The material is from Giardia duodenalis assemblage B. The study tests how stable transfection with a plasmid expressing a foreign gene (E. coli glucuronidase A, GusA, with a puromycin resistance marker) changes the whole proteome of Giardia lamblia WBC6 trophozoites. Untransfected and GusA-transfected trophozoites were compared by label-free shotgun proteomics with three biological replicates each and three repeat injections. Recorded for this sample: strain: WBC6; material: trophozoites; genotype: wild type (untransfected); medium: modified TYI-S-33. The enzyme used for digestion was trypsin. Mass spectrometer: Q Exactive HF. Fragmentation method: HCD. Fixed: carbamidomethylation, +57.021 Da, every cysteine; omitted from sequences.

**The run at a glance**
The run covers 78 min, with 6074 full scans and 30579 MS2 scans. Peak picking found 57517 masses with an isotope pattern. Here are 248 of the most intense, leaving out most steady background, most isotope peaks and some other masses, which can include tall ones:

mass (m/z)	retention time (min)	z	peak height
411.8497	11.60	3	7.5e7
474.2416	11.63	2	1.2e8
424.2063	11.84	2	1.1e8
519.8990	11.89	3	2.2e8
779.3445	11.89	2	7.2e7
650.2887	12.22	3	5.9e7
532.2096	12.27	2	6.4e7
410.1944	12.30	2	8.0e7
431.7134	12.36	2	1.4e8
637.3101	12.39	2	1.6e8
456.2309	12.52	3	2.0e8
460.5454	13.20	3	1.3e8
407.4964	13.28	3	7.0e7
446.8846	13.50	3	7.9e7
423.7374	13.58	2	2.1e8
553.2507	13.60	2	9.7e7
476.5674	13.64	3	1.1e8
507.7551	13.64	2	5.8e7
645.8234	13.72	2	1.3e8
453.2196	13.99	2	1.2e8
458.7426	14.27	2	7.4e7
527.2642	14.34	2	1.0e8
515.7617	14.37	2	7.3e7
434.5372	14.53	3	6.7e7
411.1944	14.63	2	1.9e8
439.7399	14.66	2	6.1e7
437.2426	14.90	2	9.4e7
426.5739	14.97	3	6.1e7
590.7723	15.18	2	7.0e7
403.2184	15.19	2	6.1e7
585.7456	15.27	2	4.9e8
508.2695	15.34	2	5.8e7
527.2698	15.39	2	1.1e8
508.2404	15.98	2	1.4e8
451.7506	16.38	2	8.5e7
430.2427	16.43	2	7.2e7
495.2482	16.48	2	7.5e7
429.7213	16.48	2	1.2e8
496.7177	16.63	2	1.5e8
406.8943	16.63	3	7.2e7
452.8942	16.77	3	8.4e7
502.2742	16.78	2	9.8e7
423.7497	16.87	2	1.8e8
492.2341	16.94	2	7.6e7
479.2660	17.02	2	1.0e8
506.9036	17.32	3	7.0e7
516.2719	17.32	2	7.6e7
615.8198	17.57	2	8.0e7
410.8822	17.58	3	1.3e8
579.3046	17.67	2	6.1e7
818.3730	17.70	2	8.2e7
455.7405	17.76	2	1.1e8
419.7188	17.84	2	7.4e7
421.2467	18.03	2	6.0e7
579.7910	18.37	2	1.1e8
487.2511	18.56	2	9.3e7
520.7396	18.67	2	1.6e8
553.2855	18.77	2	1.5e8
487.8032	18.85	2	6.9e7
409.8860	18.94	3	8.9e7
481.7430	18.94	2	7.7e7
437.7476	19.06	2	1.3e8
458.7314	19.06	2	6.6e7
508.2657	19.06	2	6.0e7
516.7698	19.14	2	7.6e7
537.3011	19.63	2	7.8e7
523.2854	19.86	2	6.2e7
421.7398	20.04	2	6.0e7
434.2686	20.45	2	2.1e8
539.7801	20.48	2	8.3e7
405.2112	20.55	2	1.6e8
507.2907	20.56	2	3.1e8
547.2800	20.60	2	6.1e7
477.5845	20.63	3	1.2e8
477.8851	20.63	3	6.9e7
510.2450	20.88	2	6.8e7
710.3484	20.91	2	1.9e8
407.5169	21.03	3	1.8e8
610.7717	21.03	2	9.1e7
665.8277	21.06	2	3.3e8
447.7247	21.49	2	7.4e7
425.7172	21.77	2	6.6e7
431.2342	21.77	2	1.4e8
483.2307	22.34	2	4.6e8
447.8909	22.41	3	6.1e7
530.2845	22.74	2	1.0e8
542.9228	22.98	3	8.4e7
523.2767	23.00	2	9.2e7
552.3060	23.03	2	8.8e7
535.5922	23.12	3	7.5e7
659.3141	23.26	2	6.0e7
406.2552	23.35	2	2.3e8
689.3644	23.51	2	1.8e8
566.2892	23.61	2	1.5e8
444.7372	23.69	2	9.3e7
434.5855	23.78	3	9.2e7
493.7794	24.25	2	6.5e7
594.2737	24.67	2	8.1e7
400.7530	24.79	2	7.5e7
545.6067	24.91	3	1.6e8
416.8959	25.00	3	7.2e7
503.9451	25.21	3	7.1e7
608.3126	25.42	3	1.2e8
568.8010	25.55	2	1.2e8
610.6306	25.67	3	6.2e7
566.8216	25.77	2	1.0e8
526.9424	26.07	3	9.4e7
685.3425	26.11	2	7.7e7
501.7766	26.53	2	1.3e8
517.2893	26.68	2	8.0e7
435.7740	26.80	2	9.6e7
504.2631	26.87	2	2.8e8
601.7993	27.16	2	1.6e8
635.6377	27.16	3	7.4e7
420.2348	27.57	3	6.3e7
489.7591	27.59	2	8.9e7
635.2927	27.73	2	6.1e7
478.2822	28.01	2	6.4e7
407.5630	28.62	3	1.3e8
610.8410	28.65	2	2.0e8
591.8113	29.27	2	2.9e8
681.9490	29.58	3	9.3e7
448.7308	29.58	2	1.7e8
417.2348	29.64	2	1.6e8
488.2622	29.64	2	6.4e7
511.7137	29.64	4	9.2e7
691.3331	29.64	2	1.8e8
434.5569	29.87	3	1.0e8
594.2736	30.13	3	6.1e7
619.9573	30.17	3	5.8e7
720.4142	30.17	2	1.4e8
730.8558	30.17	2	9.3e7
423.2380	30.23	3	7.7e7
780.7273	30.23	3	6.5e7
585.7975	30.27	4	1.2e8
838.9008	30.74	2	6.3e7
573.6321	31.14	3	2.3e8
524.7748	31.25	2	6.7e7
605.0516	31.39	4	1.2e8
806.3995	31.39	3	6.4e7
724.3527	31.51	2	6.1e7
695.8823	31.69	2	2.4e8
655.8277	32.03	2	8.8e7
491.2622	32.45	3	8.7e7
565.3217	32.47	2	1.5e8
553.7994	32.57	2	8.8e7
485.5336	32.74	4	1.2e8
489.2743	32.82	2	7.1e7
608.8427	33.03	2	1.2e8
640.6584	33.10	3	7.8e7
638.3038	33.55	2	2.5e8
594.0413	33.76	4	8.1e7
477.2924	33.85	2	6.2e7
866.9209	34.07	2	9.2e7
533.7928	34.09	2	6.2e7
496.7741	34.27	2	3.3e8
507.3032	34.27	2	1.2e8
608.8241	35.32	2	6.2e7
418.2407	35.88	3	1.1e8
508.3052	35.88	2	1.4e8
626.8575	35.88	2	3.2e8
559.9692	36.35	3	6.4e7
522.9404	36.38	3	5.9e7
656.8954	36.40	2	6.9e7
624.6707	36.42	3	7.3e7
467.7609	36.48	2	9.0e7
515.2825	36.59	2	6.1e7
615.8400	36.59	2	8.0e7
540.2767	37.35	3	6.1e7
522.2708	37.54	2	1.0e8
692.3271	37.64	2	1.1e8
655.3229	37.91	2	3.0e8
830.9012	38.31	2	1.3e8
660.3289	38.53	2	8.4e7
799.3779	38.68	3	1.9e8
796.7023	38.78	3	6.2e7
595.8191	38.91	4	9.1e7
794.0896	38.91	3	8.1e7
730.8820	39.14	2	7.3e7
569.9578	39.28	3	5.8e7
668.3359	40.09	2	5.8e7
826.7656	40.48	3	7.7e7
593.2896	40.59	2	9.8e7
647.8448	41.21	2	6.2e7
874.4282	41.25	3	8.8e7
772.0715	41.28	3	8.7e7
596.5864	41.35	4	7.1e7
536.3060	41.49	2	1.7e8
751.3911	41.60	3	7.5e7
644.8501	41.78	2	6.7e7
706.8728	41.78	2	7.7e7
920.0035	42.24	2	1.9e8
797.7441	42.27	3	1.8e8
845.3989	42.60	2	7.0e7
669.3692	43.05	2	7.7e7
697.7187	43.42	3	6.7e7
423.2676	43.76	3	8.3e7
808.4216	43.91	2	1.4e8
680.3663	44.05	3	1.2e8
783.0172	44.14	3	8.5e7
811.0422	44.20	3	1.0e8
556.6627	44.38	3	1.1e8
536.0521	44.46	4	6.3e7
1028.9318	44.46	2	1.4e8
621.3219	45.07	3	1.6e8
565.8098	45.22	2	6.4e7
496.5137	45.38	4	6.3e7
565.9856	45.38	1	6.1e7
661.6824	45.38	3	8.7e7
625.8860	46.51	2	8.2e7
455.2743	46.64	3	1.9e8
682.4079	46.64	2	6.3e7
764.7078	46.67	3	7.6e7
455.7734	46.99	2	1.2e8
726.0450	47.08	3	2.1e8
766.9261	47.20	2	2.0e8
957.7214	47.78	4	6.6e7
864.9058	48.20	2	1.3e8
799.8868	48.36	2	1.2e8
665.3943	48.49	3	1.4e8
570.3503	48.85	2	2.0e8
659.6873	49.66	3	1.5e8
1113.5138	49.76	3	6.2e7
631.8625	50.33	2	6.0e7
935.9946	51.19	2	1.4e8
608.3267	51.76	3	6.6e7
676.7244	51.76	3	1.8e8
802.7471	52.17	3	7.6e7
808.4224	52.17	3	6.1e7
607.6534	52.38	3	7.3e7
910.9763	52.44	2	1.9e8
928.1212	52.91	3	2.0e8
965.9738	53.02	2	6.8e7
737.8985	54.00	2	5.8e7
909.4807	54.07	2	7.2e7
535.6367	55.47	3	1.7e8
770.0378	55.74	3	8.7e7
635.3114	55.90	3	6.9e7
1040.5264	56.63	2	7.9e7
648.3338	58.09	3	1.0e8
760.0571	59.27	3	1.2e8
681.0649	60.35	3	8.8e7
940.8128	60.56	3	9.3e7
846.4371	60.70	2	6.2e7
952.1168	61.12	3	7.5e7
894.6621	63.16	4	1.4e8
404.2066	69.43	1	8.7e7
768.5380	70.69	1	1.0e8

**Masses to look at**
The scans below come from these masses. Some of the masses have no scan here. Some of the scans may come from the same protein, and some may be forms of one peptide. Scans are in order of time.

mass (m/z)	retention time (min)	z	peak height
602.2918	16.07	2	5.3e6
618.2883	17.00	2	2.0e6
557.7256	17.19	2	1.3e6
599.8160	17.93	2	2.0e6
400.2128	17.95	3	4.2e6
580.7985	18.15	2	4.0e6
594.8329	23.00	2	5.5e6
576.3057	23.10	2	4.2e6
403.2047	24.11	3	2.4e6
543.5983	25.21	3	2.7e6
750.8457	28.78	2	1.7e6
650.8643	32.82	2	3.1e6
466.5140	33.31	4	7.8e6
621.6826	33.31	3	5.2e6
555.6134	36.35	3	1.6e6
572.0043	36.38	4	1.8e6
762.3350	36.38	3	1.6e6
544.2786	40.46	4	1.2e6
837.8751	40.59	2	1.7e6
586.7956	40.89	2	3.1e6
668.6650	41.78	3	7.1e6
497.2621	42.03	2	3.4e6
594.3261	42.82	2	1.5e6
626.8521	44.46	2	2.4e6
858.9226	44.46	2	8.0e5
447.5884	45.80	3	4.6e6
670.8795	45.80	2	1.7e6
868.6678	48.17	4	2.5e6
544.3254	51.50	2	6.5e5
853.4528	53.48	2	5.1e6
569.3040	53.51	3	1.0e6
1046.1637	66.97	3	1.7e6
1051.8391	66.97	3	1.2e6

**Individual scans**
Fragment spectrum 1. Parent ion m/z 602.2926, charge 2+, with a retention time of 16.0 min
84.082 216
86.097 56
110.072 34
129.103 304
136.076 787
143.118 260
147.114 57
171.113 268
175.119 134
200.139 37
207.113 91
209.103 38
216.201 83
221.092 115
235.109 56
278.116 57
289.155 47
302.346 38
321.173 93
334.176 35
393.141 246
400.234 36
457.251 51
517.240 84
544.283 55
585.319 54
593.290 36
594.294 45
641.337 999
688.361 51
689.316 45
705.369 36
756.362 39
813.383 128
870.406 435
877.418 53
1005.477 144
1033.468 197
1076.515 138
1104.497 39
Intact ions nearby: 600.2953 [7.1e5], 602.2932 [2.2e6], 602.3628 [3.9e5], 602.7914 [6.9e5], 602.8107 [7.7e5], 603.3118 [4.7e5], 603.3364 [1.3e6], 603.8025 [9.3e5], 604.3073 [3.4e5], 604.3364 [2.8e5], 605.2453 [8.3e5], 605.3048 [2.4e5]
Ion assignments: 641.337 y6+, 136.076 imm Y, 870.406 y9+, 171.113 b2+, 143.118 a2+, 393.141 int(YGGD), 1033.468 y10+, 175.119 y1+, 813.383 y8+, 221.092 int(YG), 321.173 y6++, 207.113 int(AY-CO), 517.240 y10++, 278.116 int(YGG), 235.109 int(AY), 544.283 y5+, 457.251 y4+, 756.362 y7+, 1104.497 y11+, 593.290 parent-H2O++, 400.234 y3+, 334.176 b3+
Top candidate: VAYGGDPSGPQR (confidence 0.99)
Another precursor seems to contribute: KAGAGDMNVVSR (2+, m/z 602.81): 200.139 b2+, 705.369 y6+, 877.418 y8+, 1005.477 y10+, 1076.515 y11+

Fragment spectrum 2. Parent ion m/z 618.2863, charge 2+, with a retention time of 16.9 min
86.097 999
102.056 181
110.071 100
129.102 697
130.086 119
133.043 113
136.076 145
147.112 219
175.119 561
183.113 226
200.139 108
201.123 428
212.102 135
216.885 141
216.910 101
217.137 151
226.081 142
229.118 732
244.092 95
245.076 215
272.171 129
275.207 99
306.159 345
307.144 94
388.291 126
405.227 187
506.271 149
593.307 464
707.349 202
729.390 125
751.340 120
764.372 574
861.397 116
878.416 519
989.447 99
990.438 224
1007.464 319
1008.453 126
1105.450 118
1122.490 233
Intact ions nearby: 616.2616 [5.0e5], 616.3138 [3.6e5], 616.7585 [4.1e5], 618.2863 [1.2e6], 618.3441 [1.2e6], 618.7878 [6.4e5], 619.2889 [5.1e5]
Ion assignments: 86.097 imm L/I, 229.118 b2+, 764.372 y7+, 175.119 y1+, 878.416 y8+, 593.307 y5+, 201.123 a2+, 306.159 y2+, 1007.464 y9+, 1122.490 y10+, 990.438 y9-NH3+, 245.076 int(DE), 707.349 y6+, 405.227 y3+, 102.056 imm E, 506.271 y4+, 226.081 int(EN-H2O), 1105.450 y10-NH3+, 861.397 y8-NH3+, 989.447 y9-H2O+, 244.092 int(EN)
Top candidate: LDENGNSTVMR (confidence 0.99)

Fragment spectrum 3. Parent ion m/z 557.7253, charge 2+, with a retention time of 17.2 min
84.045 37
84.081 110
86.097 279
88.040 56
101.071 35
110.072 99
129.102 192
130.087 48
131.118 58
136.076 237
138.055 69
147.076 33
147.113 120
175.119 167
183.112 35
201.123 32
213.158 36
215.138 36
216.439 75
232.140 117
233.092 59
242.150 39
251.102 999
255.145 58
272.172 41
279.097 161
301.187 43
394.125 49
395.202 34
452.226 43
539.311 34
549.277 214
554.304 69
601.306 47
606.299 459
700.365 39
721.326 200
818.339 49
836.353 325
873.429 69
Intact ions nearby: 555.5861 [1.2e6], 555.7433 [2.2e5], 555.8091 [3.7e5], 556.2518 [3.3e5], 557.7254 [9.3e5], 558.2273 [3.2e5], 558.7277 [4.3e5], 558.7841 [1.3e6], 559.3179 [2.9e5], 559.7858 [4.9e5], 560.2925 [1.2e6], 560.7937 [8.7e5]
Ion assignments: 251.102 a2+, 606.299 y6+, 836.353 y8+, 136.076 imm Y, 549.277 y5+, 721.326 y7+, 175.119 y1+, 279.097 b2+, 232.140 y2+, 88.040 a1+, 394.125 b3+, 818.339 y8-H2O+, 452.226 y4+, 395.202 y3+
Top candidate: DYDDGPGYGR (confidence 0.99)

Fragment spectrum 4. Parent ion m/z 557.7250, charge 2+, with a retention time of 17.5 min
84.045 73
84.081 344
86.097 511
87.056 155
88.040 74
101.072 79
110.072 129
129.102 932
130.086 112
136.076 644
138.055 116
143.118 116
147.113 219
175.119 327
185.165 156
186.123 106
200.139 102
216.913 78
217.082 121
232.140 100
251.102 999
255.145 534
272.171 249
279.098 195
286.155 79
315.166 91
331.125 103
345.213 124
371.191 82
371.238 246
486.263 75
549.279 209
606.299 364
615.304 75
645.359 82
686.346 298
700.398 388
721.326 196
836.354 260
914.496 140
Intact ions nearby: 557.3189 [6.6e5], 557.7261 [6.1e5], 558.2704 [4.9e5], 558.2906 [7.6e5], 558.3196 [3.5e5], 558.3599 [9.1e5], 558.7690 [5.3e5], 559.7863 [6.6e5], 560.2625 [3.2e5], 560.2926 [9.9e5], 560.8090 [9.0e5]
The same precursor as scan 3 and at about the same time. The peaks in common include scan 3's b2+, y1+, y2+, y5+, y6+, y7+ and y8+.
Ion assignments: 251.102 a2+, 136.076 imm Y, 606.299 y6+, 175.119 y1+, 836.354 y8+, 549.279 y5+, 721.326 y7+, 279.098 b2+, 232.140 y2+, 88.040 a1+
Top candidate: DYDDGPGYGR (confidence 0.99)

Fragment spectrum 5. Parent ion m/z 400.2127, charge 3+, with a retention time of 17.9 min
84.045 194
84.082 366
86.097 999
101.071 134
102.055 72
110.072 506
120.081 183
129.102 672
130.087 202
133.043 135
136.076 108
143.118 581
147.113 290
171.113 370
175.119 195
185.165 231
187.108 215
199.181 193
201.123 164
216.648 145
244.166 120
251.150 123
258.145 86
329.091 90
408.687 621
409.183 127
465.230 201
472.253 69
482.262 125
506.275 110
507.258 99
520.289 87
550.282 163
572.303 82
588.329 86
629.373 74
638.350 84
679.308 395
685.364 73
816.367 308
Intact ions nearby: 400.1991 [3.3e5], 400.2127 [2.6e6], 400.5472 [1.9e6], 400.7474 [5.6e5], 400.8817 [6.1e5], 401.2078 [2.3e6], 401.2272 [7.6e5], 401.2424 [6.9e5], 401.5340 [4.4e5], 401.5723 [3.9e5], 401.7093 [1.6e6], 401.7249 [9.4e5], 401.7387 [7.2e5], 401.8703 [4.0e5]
Ion assignments: 86.097 imm L/I, 129.102 y1-H2O+, 408.687 y7++, 143.118 a2+, 110.072 imm H, 679.308 y6+, 171.113 b2+, 84.082 imm K-NH3, 816.367 y7+, 147.113 y1+, 130.087 y1-NH3+, 465.230 y8++, 84.045 imm Q-NH3, 550.282 y10++, 101.071 imm Q, 251.150 int(IH), 507.258 y4+, 258.145 y2-NH3+
Top candidate: VAVIHGDMTQK (confidence 0.99)

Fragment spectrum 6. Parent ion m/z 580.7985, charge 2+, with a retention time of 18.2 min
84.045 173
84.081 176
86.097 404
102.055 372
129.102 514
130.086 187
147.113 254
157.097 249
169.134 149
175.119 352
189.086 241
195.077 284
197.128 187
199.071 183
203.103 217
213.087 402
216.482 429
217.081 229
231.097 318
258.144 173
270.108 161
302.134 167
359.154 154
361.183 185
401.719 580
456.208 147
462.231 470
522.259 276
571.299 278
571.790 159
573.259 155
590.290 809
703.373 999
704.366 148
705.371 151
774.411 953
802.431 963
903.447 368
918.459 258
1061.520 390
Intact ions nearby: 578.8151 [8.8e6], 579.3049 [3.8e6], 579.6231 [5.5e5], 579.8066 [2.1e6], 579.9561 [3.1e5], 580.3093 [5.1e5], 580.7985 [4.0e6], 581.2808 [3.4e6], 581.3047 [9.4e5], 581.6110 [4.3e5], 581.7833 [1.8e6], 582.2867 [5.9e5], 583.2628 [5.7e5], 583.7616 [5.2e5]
Ion assignments: 703.373 y6+, 774.411 y7+, 590.290 y5+, 129.102 a2+, 462.231 y4+, 86.097 imm L/I, 213.087 int(TE-H2O), 1061.520 y10+, 102.055 imm E, 903.447 y8+, 175.119 y1+, 231.097 int(TE), 522.259 y10-H2O++, 157.097 b2+, 203.103 int(TE-CO), 361.183 y3+, 258.144 b3+, 84.045 imm E-H2O, 302.134 int(TEA), 571.790 parent-H2O++, 573.259 y5-NH3+, 359.154 int(GTEA)
Top candidate: VGTEALQTGER (confidence 0.99)

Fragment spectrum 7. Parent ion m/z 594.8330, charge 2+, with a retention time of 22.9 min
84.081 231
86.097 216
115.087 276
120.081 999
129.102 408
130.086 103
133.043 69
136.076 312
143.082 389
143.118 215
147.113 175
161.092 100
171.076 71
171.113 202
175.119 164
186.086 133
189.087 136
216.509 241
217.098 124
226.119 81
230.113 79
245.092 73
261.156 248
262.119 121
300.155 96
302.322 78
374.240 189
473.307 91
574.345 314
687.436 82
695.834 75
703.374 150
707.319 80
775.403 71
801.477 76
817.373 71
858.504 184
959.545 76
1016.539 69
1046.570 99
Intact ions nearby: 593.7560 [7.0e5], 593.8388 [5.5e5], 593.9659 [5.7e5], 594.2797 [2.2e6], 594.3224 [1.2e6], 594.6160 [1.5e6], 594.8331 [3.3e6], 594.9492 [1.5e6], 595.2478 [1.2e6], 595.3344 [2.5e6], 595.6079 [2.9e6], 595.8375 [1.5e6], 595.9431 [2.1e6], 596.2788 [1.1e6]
Ion assignments: 129.102 y1-H2O+, 143.082 b2+, 574.345 y5+, 115.087 a2+, 261.156 y2+, 84.081 imm K-NH3, 86.097 imm L/I, 374.240 y3+, 858.504 y8+, 147.113 y1+, 130.086 y1-NH3+, 1046.570 y10+, 473.307 y4+, 687.436 y6+, 230.113 b3+, 959.545 y9+, 801.477 y7+
Top candidate: AASTGNLTVINK (confidence 0.99)

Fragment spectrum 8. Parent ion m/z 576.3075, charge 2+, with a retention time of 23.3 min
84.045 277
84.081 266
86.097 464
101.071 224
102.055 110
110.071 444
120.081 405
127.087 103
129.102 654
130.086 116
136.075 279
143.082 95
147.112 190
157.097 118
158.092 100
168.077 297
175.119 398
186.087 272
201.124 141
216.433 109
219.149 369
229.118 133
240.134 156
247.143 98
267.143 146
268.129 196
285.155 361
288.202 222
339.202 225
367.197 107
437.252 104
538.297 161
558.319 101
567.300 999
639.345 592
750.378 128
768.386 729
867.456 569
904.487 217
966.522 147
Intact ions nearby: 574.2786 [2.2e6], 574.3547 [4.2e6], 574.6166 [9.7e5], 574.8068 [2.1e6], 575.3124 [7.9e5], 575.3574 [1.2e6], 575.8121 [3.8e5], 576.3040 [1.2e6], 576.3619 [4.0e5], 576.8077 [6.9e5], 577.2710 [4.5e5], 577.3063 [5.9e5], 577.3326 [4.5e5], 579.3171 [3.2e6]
Ion assignments: 567.300 parent-H2O++, 768.386 y6+, 129.102 int(GV-CO), 639.345 y5+, 867.456 y7+, 175.119 y1+, 285.155 b3+, 168.077 b2-H2O+, 136.075 imm Y, 84.045 imm E-H2O, 186.087 b2+, 101.071 a1+, 268.129 b3-NH3+, 538.297 y4+, 966.522 y8+, 267.143 b3-H2O+, 201.124 int(VE-CO), 229.118 int(VE), 750.378 y6-H2O+, 157.097 int(GV), 102.055 imm E, 367.197 b4-NH3+, 437.252 y3+, 158.092 a2+
Top candidate: QGVVETTYVR (confidence 0.99)

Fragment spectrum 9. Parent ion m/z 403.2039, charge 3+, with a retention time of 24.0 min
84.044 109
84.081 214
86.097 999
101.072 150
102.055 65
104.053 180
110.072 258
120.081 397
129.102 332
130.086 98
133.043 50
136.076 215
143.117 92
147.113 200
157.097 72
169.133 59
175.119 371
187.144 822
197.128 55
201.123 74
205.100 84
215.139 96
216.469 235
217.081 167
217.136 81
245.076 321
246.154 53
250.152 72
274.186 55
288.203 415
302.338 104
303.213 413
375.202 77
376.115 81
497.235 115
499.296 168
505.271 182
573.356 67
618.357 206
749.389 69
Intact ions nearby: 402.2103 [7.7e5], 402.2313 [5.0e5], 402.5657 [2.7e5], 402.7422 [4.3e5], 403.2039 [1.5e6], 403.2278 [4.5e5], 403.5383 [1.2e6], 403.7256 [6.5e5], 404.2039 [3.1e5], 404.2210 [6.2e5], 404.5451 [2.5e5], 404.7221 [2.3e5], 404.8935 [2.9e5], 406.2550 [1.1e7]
Ion assignments: 86.097 imm L/I, 187.144 a2+, 303.213 y2+, 175.119 y1+, 245.076 int(DE), 84.081 imm K-NH3, 618.357 y5+, 505.271 y4+, 104.053 imm M, 217.081 int(DE-CO), 497.235 y8++, 84.044 imm E-H2O, 215.139 b2+, 376.115 int(DEM), 375.202 y6++, 201.123 int(LS), 749.389 y6+, 102.055 imm E, 197.128 b2-H2O+
Top candidate: TIDEMLSDKR (confidence 0.99)

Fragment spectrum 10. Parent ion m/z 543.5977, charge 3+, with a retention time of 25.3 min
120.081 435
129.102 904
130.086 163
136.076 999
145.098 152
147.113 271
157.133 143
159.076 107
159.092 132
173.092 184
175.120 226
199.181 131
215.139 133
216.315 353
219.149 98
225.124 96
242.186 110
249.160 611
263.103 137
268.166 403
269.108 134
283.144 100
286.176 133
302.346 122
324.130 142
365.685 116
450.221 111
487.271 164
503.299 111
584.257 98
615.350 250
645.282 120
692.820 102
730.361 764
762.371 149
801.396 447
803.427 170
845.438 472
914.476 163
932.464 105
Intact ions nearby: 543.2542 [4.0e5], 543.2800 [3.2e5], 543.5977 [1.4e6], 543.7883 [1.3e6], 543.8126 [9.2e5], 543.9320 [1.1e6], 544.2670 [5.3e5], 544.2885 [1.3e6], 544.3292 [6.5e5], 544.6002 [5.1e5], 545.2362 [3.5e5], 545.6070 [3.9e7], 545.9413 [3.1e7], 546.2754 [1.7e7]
Ion assignments: 136.076 imm Y, 129.102 y1-H2O+, 249.160 a2+, 120.081 imm F, 147.113 y1+, 615.350 y5+, 803.427 y7+, 130.086 y1-NH3+, 914.476 y8-H2O+, 932.464 y8+
Top candidate: YIFDSAETSPENKK (confidence 0.90)

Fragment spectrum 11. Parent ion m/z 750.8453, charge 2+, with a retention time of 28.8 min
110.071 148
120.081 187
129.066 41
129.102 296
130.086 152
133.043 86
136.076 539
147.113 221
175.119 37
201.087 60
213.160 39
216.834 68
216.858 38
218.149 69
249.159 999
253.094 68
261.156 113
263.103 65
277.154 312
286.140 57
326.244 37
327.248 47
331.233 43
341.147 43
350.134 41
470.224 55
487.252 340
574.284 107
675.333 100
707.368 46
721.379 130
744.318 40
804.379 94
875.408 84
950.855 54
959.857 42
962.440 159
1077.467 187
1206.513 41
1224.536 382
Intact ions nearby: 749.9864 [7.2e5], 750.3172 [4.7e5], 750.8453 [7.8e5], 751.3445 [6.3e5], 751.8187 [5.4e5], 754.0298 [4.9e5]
Relative to scan 10, this peptide measures about 128.10 Da lighter. The peaks in common include that scan's y1+. Moved by the same mass: scan 10's y5+ to 487.252 (y4+ here), y7+ to 675.333 (y6+ here), y8+ to 804.379 (y7+ here).
Ion assignments: 249.159 a2+, 136.076 imm Y, 1224.536 y11+, 487.252 y4+, 277.154 b2+, 129.102 y1-H2O+, 147.113 y1+, 1077.467 y10+, 120.081 imm F, 962.440 y9+, 130.086 y1-NH3+, 261.156 y2+, 574.284 y5+, 675.333 y6+, 804.379 y7+, 875.408 y8+, 263.103 int(FD), 201.087 int(AE), 286.140 int(TSP), 470.224 y4-NH3+, 341.147 int(PEN), 350.134 int(FDS), 1206.513 y11-H2O+
Top candidate: YIFDSAETSPENK (confidence 0.99)

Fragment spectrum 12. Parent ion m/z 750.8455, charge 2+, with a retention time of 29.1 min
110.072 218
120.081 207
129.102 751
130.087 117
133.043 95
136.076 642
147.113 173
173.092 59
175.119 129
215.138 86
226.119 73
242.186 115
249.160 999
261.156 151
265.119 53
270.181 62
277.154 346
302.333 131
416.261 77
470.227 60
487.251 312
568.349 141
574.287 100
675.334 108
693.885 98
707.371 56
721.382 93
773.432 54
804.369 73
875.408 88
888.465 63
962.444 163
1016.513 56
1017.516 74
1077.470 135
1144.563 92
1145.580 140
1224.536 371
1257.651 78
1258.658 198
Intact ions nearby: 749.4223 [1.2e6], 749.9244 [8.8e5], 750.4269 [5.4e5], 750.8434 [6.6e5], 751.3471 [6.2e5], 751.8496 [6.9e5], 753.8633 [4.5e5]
The same precursor as scan 11 and at about the same time. The peaks in common include scan 11's y4+, y5+, y6+, y7+, y8+, y9+, y10+ and y11+.
Ion assignments: 249.160 a2+, 129.102 y1-H2O+, 136.076 imm Y, 1224.536 y11+, 277.154 b2+, 487.251 y4+, 120.081 imm F, 147.113 y1+, 962.444 y9+, 261.156 y2+, 1077.470 y10+, 130.087 y1-NH3+, 675.334 y6+, 574.287 y5+, 875.408 y8+, 804.369 y7+, 470.227 y4-NH3+
Top candidate: YIFDSAETSPENK (confidence 0.99)

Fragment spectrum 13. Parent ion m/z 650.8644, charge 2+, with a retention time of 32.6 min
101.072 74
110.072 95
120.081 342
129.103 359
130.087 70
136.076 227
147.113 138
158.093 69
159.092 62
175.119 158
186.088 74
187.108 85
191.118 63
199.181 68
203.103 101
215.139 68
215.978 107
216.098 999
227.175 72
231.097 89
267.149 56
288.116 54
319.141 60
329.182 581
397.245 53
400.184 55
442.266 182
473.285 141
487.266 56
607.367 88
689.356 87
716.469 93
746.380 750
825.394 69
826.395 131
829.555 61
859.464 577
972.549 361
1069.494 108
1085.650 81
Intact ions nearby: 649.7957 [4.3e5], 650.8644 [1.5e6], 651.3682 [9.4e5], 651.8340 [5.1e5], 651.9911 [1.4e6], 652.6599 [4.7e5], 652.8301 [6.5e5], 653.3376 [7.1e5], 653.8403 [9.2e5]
Ion assignments: 216.098 b2+, 746.380 y7+, 329.182 b3+, 859.464 y8+, 972.549 y9+, 442.266 b4+, 175.119 y1+, 473.285 y4+, 689.356 y6+, 101.072 imm Q, 227.175 int(IL), 158.093 y1-NH3+, 199.181 int(IL-CO)
Top candidate: TNILIGTDVAQR (confidence 0.99)

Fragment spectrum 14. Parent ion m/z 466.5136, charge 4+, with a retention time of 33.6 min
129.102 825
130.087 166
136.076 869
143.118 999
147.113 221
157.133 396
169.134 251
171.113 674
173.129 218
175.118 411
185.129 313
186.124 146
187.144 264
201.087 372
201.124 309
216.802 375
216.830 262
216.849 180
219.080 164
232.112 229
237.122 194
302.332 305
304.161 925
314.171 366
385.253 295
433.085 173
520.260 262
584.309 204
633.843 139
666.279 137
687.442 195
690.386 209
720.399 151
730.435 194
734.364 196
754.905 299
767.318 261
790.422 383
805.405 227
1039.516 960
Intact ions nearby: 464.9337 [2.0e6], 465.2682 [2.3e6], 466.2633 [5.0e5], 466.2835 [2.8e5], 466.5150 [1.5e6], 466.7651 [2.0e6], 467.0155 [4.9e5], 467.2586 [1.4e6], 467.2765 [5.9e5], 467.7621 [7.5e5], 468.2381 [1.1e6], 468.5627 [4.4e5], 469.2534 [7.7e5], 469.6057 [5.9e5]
Ion assignments: 1039.516 y9+, 304.161 y2+, 175.118 y1+, 157.133 a2+, 790.422 y14++, 314.171 int(AEL), 185.129 b2+, 754.905 y13++, 520.260 y9++, 805.405 y7+, 690.386 y12++, 584.309 y10++, 734.364 y6+, 633.843 y11++
Top candidate: IAVAELVKPHATTLDER (confidence 0.99)

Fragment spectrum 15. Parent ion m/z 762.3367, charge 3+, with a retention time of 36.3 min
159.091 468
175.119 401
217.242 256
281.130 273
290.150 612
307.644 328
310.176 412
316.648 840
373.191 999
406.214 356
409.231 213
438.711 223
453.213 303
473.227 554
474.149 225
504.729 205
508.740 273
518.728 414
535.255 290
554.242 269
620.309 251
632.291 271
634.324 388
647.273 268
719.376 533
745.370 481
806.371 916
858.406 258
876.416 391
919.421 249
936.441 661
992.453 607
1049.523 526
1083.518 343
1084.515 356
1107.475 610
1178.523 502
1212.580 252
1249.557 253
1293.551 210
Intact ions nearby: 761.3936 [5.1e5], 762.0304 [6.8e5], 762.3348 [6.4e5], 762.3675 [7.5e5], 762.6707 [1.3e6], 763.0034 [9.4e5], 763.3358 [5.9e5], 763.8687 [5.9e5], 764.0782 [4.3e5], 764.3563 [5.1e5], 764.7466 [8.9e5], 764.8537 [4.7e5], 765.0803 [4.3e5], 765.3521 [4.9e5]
Ion assignments: 373.191 b8++, 806.371 y7+, 316.648 b7++, 1107.475 b11+, 992.453 y8+, 1178.523 b12+, 745.370 b8+, 159.091 imm W, 518.728 b10++, 876.416 b9+, 634.324 y5+, 406.214 y3+, 307.644 b7-H2O++, 535.255 y4+, 281.130 b6++, 632.291 b7+, 554.242 b11++, 647.273 b13++, 858.406 b9-H2O+, 1249.557 y11+, 438.711 b9++, 1293.551 b13+
Top candidate: HGAGHTALMCAADWGDVECVK (confidence 0.99)

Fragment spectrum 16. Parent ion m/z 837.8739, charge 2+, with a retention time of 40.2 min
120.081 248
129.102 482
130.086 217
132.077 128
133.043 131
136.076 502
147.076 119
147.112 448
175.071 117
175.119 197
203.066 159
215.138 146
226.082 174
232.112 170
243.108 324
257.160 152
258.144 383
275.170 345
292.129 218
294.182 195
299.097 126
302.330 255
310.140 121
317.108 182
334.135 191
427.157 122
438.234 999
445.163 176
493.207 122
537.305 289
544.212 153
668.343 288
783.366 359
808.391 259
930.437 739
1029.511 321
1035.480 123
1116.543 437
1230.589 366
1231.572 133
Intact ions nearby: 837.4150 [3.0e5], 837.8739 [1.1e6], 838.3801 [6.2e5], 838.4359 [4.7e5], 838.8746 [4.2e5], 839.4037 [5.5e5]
Ion assignments: 438.234 y3+, 930.437 y7+, 136.076 imm Y, 129.102 y1-H2O+, 147.112 y1+, 1116.543 y9+, 258.144 y2-NH3+, 1230.589 y10+, 783.366 y6+, 275.170 y2+, 243.108 int(NQ), 1029.511 y8+, 537.305 y4+, 668.343 y5+, 120.081 imm F, 292.129 int(YQ), 130.086 y1-NH3+, 317.108 b3+, 445.163 b4+, 203.066 b2+, 257.160 y2-H2O+, 299.097 b3-H2O+, 427.157 b4-H2O+, 493.207 int(VFDM), 175.071 a2+
Top candidate: DSNQNSVFDMVYQK (confidence 0.99)

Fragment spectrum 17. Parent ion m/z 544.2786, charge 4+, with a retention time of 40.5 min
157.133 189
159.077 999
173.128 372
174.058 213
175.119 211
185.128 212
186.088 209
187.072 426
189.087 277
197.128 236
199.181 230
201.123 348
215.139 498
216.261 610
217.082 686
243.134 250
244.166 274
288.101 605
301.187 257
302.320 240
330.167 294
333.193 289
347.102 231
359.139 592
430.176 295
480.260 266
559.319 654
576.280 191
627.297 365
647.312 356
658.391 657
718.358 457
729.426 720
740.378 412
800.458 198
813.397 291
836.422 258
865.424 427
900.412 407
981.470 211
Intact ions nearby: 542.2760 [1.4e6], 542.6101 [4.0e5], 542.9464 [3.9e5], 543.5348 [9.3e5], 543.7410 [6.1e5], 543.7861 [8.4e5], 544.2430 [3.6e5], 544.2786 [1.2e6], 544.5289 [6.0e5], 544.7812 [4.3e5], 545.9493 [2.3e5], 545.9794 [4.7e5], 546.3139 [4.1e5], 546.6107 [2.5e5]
Ion assignments: 718.358 b12-H2O++, 813.397 b6+
Top candidate: RHENLYPALTEEELFGQK (confidence 0.45)

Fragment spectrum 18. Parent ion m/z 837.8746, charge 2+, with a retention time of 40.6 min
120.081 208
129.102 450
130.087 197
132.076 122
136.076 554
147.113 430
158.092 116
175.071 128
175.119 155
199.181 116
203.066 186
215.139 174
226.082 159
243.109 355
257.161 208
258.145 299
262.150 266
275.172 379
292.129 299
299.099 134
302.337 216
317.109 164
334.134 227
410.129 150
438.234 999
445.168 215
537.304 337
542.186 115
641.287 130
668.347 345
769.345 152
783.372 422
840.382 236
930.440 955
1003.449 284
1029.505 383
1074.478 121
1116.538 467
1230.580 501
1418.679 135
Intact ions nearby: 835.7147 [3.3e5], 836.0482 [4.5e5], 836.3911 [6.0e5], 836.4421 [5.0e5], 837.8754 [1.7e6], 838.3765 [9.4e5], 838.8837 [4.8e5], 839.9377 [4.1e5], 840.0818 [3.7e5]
The same precursor as scan 16 and at about the same time. The peaks in common include that scan's y3+, y4+, y5+, y6+, y7+, y8+, y9+ and y10+.
Ion assignments: 438.234 y3+, 930.440 y7+, 136.076 imm Y, 1230.580 y10+, 1116.538 y9+, 129.102 y1-H2O+, 147.113 y1+, 783.372 y6+, 1029.505 y8+, 275.172 y2+, 243.109 int(NQ), 668.347 y5+, 537.304 y4+, 258.145 y2-NH3+, 292.129 int(YQ), 445.168 b4+, 257.161 y2-H2O+, 120.081 imm F, 130.087 y1-NH3+, 203.066 b2+, 317.109 b3+, 299.099 b3-H2O+, 175.071 a2+, 542.186 b5-NH3+
Top candidate: DSNQNSVFDMVYQK (confidence 0.99)

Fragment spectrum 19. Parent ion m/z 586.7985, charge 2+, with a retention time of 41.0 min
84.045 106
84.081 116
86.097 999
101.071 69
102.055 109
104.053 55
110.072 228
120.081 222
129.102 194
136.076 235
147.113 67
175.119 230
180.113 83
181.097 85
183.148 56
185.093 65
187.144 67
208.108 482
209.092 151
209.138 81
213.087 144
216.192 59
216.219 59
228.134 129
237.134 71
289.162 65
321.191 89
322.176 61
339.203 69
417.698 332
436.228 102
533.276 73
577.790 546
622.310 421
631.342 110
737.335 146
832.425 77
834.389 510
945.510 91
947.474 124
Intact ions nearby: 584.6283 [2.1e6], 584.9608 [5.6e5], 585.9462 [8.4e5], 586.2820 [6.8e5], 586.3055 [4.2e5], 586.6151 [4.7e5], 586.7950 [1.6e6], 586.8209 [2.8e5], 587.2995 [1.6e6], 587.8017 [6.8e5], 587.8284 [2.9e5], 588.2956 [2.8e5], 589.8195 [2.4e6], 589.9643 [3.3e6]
Ion assignments: 86.097 imm L/I, 577.790 parent-H2O++, 834.389 y6+, 208.108 b2-H2O+, 622.310 y4+, 417.698 y6++, 175.119 y1+, 120.081 imm F, 209.092 b2-NH3+, 737.335 y5+, 213.087 int(PD), 947.474 y7+, 84.045 imm Q-NH3, 436.228 y3+, 321.191 b3-H2O+, 533.276 b5-H2O+, 339.203 b3+, 101.071 a1+, 289.162 y2+, 185.093 int(PD-CO), 322.176 b3-NH3+
Top candidate: QPIPDWFNR (confidence 0.99)

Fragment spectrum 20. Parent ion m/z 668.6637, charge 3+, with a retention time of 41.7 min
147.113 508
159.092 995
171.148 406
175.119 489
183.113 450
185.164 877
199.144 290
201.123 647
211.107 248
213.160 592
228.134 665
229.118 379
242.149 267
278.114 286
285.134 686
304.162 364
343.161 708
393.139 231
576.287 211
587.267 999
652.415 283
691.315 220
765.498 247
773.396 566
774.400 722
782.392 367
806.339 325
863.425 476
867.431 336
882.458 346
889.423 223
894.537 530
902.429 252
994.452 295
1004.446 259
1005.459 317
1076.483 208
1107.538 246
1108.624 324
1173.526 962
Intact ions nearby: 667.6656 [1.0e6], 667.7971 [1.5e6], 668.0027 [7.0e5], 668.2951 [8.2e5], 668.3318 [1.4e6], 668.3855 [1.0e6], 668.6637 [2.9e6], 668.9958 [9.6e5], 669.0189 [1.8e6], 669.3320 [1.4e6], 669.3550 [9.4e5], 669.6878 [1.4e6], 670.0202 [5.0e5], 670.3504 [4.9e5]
Ion assignments: 587.267 y10++, 1173.526 y10+, 185.164 a2+, 213.160 b2+, 175.119 y1+, 806.339 y6+, 393.139 int(NYD), 691.315 y5+, 576.287 y4+, 1076.483 y9+
Top candidate: LVLNYDLPGNVDDYTHR (confidence 0.90)

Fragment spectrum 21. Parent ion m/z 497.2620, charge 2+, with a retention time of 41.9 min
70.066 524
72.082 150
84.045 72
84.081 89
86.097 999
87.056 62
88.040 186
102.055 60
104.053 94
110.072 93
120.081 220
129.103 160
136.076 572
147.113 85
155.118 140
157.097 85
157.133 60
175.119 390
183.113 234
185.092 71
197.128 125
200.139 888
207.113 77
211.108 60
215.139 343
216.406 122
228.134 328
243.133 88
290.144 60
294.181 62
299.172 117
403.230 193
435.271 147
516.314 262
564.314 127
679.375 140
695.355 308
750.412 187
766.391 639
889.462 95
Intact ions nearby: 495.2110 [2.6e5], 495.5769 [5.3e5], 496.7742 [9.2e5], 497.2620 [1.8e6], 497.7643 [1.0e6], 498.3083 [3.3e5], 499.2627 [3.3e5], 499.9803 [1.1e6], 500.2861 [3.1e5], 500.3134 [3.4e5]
Ion assignments: 86.097 imm L/I, 200.139 a2+, 766.391 y6+, 175.119 y1+, 228.134 b2+, 695.355 y5+, 120.081 imm F, 435.271 y3+, 564.314 y4+, 299.172 b3+, 104.053 imm M, 84.045 imm E-H2O, 87.056 a1+, 211.108 b2-NH3+, 102.055 imm E
Top candidate: NLAMEFLR (confidence 0.99)
Another precursor seems to contribute: ELAYLIDR (2+, m/z 496.77): 243.133 b2+, 290.144 y2+, 403.230 y3+, 516.314 y4+, 679.375 y5+, 750.412 y6+

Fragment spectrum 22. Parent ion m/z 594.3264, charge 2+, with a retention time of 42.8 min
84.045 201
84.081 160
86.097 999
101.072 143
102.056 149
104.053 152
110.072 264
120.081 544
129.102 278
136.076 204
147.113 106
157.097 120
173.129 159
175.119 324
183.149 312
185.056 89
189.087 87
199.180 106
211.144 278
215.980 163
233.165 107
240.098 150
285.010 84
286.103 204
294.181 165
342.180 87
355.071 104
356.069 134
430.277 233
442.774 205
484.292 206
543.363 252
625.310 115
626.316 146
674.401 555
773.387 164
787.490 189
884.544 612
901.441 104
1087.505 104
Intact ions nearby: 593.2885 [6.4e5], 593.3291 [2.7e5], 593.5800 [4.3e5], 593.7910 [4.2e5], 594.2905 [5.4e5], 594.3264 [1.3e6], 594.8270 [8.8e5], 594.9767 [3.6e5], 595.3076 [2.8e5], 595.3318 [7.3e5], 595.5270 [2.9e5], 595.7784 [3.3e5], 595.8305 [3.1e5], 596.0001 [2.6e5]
Ion assignments: 86.097 imm L/I, 884.544 y8+, 674.401 y6+, 175.119 y1+, 183.149 int(PL-CO), 211.144 int(PL), 543.363 y5+, 430.277 y4+, 484.292 y9-H2O++, 442.774 y8++, 286.103 b3-H2O+, 787.490 y7+, 104.053 imm M, 185.056 b2-H2O+, 189.087 int(ST)
Top candidate: DSTPLMIAIAR (confidence 0.99)

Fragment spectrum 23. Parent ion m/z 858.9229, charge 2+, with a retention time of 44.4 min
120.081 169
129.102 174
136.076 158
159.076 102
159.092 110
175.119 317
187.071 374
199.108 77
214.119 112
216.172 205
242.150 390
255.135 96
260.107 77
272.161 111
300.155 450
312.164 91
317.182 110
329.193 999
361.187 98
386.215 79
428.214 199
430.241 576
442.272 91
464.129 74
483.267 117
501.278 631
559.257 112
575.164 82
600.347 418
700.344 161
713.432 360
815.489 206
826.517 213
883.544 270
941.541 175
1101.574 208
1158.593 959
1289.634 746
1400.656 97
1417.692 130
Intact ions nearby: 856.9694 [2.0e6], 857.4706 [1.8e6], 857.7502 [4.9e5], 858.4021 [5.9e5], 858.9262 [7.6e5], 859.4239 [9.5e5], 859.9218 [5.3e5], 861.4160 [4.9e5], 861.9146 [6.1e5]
Ion assignments: 329.193 y3+, 1158.593 y11+, 1289.634 y12+, 501.278 y5+, 430.241 y4+, 300.155 b3+, 600.347 y6+, 242.150 int(LQ), 187.071 b2+, 713.432 y7+, 175.119 y1+, 826.517 y8+, 1101.574 y10+, 428.214 b4+, 941.541 y9+, 700.344 y13-H2O++, 1417.692 y13+, 483.267 y5-H2O+, 559.257 b5+, 272.161 a3+, 159.076 a2+, 1400.656 y13-NH3+, 312.164 y3-NH3+, 260.107 int(QM), 199.108 int(TP), 464.129 int(MGCD)
Top candidate: DALQMGCDILVATPGR (confidence 0.99)

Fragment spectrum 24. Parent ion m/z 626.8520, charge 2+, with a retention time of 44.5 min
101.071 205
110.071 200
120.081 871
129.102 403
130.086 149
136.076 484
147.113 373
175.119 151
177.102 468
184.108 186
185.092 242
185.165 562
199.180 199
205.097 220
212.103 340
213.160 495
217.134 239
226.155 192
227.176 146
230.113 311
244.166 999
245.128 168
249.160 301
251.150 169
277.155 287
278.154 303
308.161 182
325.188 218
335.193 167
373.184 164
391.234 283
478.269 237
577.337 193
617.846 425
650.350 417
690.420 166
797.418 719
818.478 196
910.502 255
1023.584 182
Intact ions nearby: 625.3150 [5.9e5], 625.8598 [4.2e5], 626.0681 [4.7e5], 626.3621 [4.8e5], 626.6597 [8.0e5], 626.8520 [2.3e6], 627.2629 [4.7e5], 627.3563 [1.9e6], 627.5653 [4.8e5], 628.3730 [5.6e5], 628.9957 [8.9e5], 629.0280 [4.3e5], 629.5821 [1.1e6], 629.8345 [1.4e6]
Ion assignments: 244.166 y2+, 120.081 imm F, 797.418 y7+, 617.846 parent-H2O++, 650.350 y6+, 129.102 y1-H2O+, 147.113 y1+, 212.103 b2-H2O+, 230.113 b2+, 391.234 y3+, 910.502 y8+, 217.134 int(FP-CO), 325.188 b3-H2O+, 101.071 a1+, 199.180 int(LL-CO), 226.155 y2-H2O+, 1023.584 y9+, 245.128 int(FP), 130.086 y1-NH3+, 227.176 int(LL)
Top candidate: QTLLFSATFPK (confidence 0.99)
Another precursor seems to contribute: GFTEQIVSIMK (2+, m/z 626.83): 205.097 b2+, 278.154 y2+, 478.269 y4+, 577.337 y5+, 690.420 y6+, 818.478 y7+

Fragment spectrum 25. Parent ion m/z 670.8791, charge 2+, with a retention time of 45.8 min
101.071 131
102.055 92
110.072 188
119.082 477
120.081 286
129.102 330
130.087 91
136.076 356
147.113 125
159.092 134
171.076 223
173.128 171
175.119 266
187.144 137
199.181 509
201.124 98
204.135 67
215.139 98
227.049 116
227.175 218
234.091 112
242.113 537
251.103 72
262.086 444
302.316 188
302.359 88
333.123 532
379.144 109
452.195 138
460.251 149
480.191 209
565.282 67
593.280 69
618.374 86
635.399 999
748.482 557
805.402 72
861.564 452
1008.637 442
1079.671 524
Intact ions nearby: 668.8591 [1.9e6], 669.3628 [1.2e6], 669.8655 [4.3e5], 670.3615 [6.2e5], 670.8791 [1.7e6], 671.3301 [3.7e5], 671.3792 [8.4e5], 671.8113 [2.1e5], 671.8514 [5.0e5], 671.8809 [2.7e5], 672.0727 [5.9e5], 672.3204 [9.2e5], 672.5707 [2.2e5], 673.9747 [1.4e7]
Ion assignments: 635.399 y5+, 748.482 y6+, 333.123 b3+, 1079.671 y9+, 199.181 int(II-CO), 861.564 y7+, 262.086 b2+, 1008.637 y8+, 120.081 imm F, 175.119 y1+, 227.175 int(II), 480.191 b4+, 110.072 imm H, 452.195 a4+, 234.091 a2+, 379.144 int(CAF), 618.374 y5-NH3+, 593.280 b5+, 565.282 a5+
Top candidate: TCAFIIPILHR (confidence 0.99)

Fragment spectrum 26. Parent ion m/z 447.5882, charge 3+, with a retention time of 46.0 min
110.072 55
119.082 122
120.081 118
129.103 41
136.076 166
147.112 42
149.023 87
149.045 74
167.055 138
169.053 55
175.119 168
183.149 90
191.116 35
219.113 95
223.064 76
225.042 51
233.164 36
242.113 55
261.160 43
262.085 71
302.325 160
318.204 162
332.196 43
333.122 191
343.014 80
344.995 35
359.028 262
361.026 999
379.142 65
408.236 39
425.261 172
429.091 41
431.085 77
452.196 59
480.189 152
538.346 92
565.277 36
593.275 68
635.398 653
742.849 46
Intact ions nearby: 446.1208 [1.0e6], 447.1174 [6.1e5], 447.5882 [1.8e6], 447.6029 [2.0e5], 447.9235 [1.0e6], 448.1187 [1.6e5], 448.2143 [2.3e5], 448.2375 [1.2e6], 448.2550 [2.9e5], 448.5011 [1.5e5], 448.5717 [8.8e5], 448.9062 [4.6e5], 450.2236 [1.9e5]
The same neutral mass as scan 25, in a different charge state and at about the same time. The peaks in common include scan 25's b2+, b3+, b4+, b5+, y1+ and y5+.
Ion assignments: 635.398 y5+, 333.122 b3+, 425.261 y3+, 175.119 y1+, 318.204 y5++, 480.189 b4+, 120.081 imm F, 538.346 y4+, 262.085 b2+, 593.275 b5+, 379.142 int(CAF), 452.196 a4+, 110.072 imm H, 332.196 int(AFI), 261.160 y4-NH3++, 408.236 y3-NH3+, 565.277 a5+
Top candidate: TCAFIIPILHR (confidence 0.99)

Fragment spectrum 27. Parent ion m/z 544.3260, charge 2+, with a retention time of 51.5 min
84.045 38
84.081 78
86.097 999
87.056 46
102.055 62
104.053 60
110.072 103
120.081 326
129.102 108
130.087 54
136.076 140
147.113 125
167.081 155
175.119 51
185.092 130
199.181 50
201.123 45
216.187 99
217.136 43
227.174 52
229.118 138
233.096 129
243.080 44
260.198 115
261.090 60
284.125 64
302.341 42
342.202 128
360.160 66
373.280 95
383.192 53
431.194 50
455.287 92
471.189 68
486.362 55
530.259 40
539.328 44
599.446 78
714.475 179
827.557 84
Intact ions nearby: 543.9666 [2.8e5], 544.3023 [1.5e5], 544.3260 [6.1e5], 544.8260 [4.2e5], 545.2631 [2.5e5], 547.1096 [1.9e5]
Ion assignments: 86.097 imm L/I, 714.475 y6+, 229.118 int(ID), 233.096 a2+, 342.202 int(IDL), 147.113 y1+, 260.198 y2+, 129.102 y1-H2O+, 373.280 y3+, 455.287 int(IDLI), 827.557 y7+, 599.446 y5+, 84.081 imm K-NH3, 471.189 b4-H2O+, 360.160 int(MID), 102.055 a1+, 104.053 imm M, 261.090 b2+, 486.362 y4+, 130.087 y1-NH3+, 227.174 int(LI), 199.181 int(LI-CO), 201.123 int(ID-CO), 243.080 b2-H2O+, 84.045 imm E-H2O
Top candidate: EMIDLILLK (confidence 0.99)

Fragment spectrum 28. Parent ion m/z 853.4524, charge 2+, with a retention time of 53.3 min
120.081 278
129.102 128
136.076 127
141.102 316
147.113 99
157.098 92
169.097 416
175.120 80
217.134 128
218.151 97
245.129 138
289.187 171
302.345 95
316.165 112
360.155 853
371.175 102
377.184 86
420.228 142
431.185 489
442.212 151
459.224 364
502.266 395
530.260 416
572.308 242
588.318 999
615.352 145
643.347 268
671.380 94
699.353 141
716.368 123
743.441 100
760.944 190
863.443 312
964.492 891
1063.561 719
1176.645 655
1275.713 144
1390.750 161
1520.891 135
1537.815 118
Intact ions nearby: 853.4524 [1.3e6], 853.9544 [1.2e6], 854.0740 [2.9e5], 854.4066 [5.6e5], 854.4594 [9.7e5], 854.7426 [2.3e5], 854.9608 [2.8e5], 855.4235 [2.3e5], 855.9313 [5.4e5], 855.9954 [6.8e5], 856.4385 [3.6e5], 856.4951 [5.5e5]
Ion assignments: 588.318 y6+, 964.492 y9+, 360.155 int(PFD), 1063.561 y10+, 1176.645 y11+, 169.097 b2+, 530.260 b5+, 502.266 a5+, 459.224 int(PFDV), 141.102 a2+, 863.443 y8+, 120.081 imm F, 643.347 b6+, 572.308 int(PFDVL), 289.187 y3+, 1390.750 y13+, 442.212 int(PAMAA), 615.352 a6+, 1275.713 y12+, 420.228 y4+, 699.353 y7-NH3+, 245.129 int(PF), 217.134 int(PF-CO), 129.102 y1-H2O+, 1537.815 y14+, 316.165 b3+, 371.175 int(PAMA), 147.113 y1+, 218.151 y2+, 671.380 int(PFDVLV), 377.184 int(TFQ)
Top candidate: APFDVLVTFQPAMAAK (confidence 0.99)

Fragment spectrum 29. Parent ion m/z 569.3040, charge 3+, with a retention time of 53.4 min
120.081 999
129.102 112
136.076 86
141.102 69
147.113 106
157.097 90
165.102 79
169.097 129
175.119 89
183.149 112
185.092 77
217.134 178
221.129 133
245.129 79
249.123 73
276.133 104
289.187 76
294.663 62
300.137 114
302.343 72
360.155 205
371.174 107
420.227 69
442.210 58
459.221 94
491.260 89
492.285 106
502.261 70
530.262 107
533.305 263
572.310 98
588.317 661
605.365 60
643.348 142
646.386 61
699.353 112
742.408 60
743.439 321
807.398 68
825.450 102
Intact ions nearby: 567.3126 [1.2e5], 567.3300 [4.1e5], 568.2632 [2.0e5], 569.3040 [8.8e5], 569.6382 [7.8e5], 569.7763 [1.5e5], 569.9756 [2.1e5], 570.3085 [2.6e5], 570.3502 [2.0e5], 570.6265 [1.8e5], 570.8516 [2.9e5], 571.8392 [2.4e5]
Same neutral mass as scan 28, at another charge and at about the same time. Shared peaks include scan 28's b2+, b5+, b6+, y1+, y3+, y4+ and y6+.
Ion assignments: 120.081 imm F, 588.317 y6+, 360.155 int(PFD), 217.134 int(PF-CO), 643.348 b6+, 221.129 int(TF-CO), 169.097 b2+, 300.137 int(PAM), 129.102 y1-H2O+, 699.353 y7-NH3+, 530.262 b5+, 371.174 int(PAMA), 147.113 y1+, 276.133 int(FQ), 825.450 b8-H2O+, 572.310 int(PFDVL), 459.221 int(PFDV), 491.260 y5+, 245.129 int(PF), 289.187 y3+, 249.123 int(TF), 141.102 a2+, 420.227 y4+, 294.663 y6++, 742.408 b7+, 442.210 int(PAMAA)
Top candidate: APFDVLVTFQPAMAAK (confidence 0.99)

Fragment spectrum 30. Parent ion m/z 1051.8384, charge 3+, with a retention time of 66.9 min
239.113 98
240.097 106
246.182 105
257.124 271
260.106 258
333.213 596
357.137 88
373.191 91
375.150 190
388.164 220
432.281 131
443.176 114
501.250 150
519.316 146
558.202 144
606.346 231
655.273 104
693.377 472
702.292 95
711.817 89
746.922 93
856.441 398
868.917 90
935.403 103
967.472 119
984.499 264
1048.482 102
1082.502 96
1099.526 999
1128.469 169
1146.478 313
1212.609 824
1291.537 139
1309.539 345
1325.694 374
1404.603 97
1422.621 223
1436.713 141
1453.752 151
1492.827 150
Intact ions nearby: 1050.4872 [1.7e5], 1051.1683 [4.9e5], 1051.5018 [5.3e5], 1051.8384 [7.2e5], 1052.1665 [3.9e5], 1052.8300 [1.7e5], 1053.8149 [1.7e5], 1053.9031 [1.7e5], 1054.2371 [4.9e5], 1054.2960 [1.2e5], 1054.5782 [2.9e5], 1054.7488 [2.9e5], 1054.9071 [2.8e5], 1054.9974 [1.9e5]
Ion assignments: 1309.539 b12+, 1146.478 b11+, 1422.621 b13+, 375.150 b4+, 1128.469 b11-H2O+, 1291.537 b12-H2O+, 1404.603 b13-H2O+, 702.292 b7+, 357.137 b4-H2O+
Top candidate: ASTDPETDDTLYLM(+15.99)QQLIDKYSTSATTK isolated at M+1 (confidence 0.60)

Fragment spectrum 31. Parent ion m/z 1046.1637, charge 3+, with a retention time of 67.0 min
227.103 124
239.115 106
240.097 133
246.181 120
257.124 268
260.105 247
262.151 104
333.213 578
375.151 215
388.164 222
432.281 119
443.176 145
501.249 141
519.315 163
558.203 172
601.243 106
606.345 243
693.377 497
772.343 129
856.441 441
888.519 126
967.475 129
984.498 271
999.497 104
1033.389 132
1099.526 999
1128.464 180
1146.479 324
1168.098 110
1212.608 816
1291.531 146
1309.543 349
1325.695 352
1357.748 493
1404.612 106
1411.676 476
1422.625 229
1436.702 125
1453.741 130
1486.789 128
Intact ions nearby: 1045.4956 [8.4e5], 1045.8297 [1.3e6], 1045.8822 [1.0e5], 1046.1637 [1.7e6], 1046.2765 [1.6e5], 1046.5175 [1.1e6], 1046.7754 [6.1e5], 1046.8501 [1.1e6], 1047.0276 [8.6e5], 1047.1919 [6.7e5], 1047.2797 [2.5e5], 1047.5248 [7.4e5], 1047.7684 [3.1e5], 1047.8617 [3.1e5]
Ion assignments: 1309.543 b12+, 1146.479 b11+, 1422.625 b13+, 375.151 b4+, 1128.464 b11-H2O+, 1291.531 b12-H2O+, 1033.389 b10+, 601.243 b6+, 1404.612 b13-H2O+
Top candidate: ASTDPETDDTLYLMQQLIDKYSTSATTK (confidence 0.60)

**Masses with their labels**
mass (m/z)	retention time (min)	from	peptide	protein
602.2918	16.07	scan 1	VAYGGDPSGPQR	RNA helicase (A0A132NNW3)
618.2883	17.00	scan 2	LDENGNSTVMR	-
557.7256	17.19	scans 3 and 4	DYDDGPGYGR	RNA helicase (A0A132NNW3)
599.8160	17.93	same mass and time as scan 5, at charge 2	VAVIHGDMTQK	RNA helicase (A0A132NNW3)
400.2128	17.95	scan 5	VAVIHGDMTQK	RNA helicase (A0A132NNW3)
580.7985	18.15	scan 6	VGTEALQTGER	RNA helicase (A0A132NNW3)
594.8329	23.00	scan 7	AASTGNLTVINK	Ankyrin repeat protein (A0A132NTN3)
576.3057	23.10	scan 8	QGVVETTYVR	RNA helicase (A0A132NNW3)
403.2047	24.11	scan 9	TIDEMLSDKR	RNA helicase (A0A132NNW3)
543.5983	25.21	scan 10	YIFDSAETSPENKK	Ankyrin repeat protein (A0A132NTN3)
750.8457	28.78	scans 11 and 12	YIFDSAETSPENK	Ankyrin repeat protein (A0A132NTN3)
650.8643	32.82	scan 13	TNILIGTDVAQR	RNA helicase (A0A132NNW3)
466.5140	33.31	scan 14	IAVAELVKPHATTLDER	-
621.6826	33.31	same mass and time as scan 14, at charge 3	IAVAELVKPHATTLDER	-
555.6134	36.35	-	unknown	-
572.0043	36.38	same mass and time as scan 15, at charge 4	HGAGHTALMCAADWGDVECVK	-
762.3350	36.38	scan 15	HGAGHTALMCAADWGDVECVK	-
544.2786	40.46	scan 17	RHENLYPALTEEELFGQK (only a guess)	RNA helicase (A0A132NNW3), if the peptide is right
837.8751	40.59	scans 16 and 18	DSNQNSVFDMVYQK	Ankyrin repeat protein (A0A132NTN3)
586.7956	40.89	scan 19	QPIPDWFNR	RNA helicase (A0A132NNW3)
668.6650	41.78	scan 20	LVLNYDLPGNVDDYTHR	RNA helicase (A0A132NNW3)
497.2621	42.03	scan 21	NLAMEFLR	RNA helicase (A0A132NNW3)
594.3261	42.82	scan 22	DSTPLMIAIAR	Ankyrin repeat protein (A0A132NTN3)
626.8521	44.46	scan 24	QTLLFSATFPK	RNA helicase (A0A132NNW3)
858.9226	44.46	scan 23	DALQMGCDILVATPGR	RNA helicase (A0A132NNW3)
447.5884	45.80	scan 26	TCAFIIPILHR	RNA helicase (A0A132NNW3)
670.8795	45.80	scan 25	TCAFIIPILHR	RNA helicase (A0A132NNW3)
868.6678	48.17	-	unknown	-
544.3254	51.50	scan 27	EMIDLILLK	Ankyrin repeat protein (A0A132NTN3)
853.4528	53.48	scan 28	APFDVLVTFQPAMAAK	-
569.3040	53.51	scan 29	APFDVLVTFQPAMAAK	-
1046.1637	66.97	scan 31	ASTDPETDDTLYLMQQLIDKYSTSATTK (uncertain)	Ankyrin repeat protein (A0A132NTN3), if the peptide is right
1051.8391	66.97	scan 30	ASTDPETDDTLYLM(+15.99)QQLIDKYSTSATTK isolated at M+1 (uncertain)	Ankyrin repeat protein (A0A132NTN3), if the peptide is right

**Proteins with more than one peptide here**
- Scans 1, 3, 4, 5, 6, 8, 9, 13, 19, 20, 21, 23, 24, 25 and 26: 13 peptides of RNA helicase (QR46_4242, A0A132NNW3). These scans cover residues 21-30, 96-106, 187-197, 261-288, 295-304, 352-362, 366-373, 504-514, 528-539, 548-564 and 603-621 of its 665 residues. Scan 17 may belong here too.
- Scans 7, 10, 11, 12, 16, 18, 22 and 27: 6 peptides of Ankyrin repeat protein (QR46_2989, A0A132NTN3). These scans cover residues 16-27, 100-110, 156-164, 202-215 and 228-241 of its 445 residues. Scans 30 and 31 may belong here too.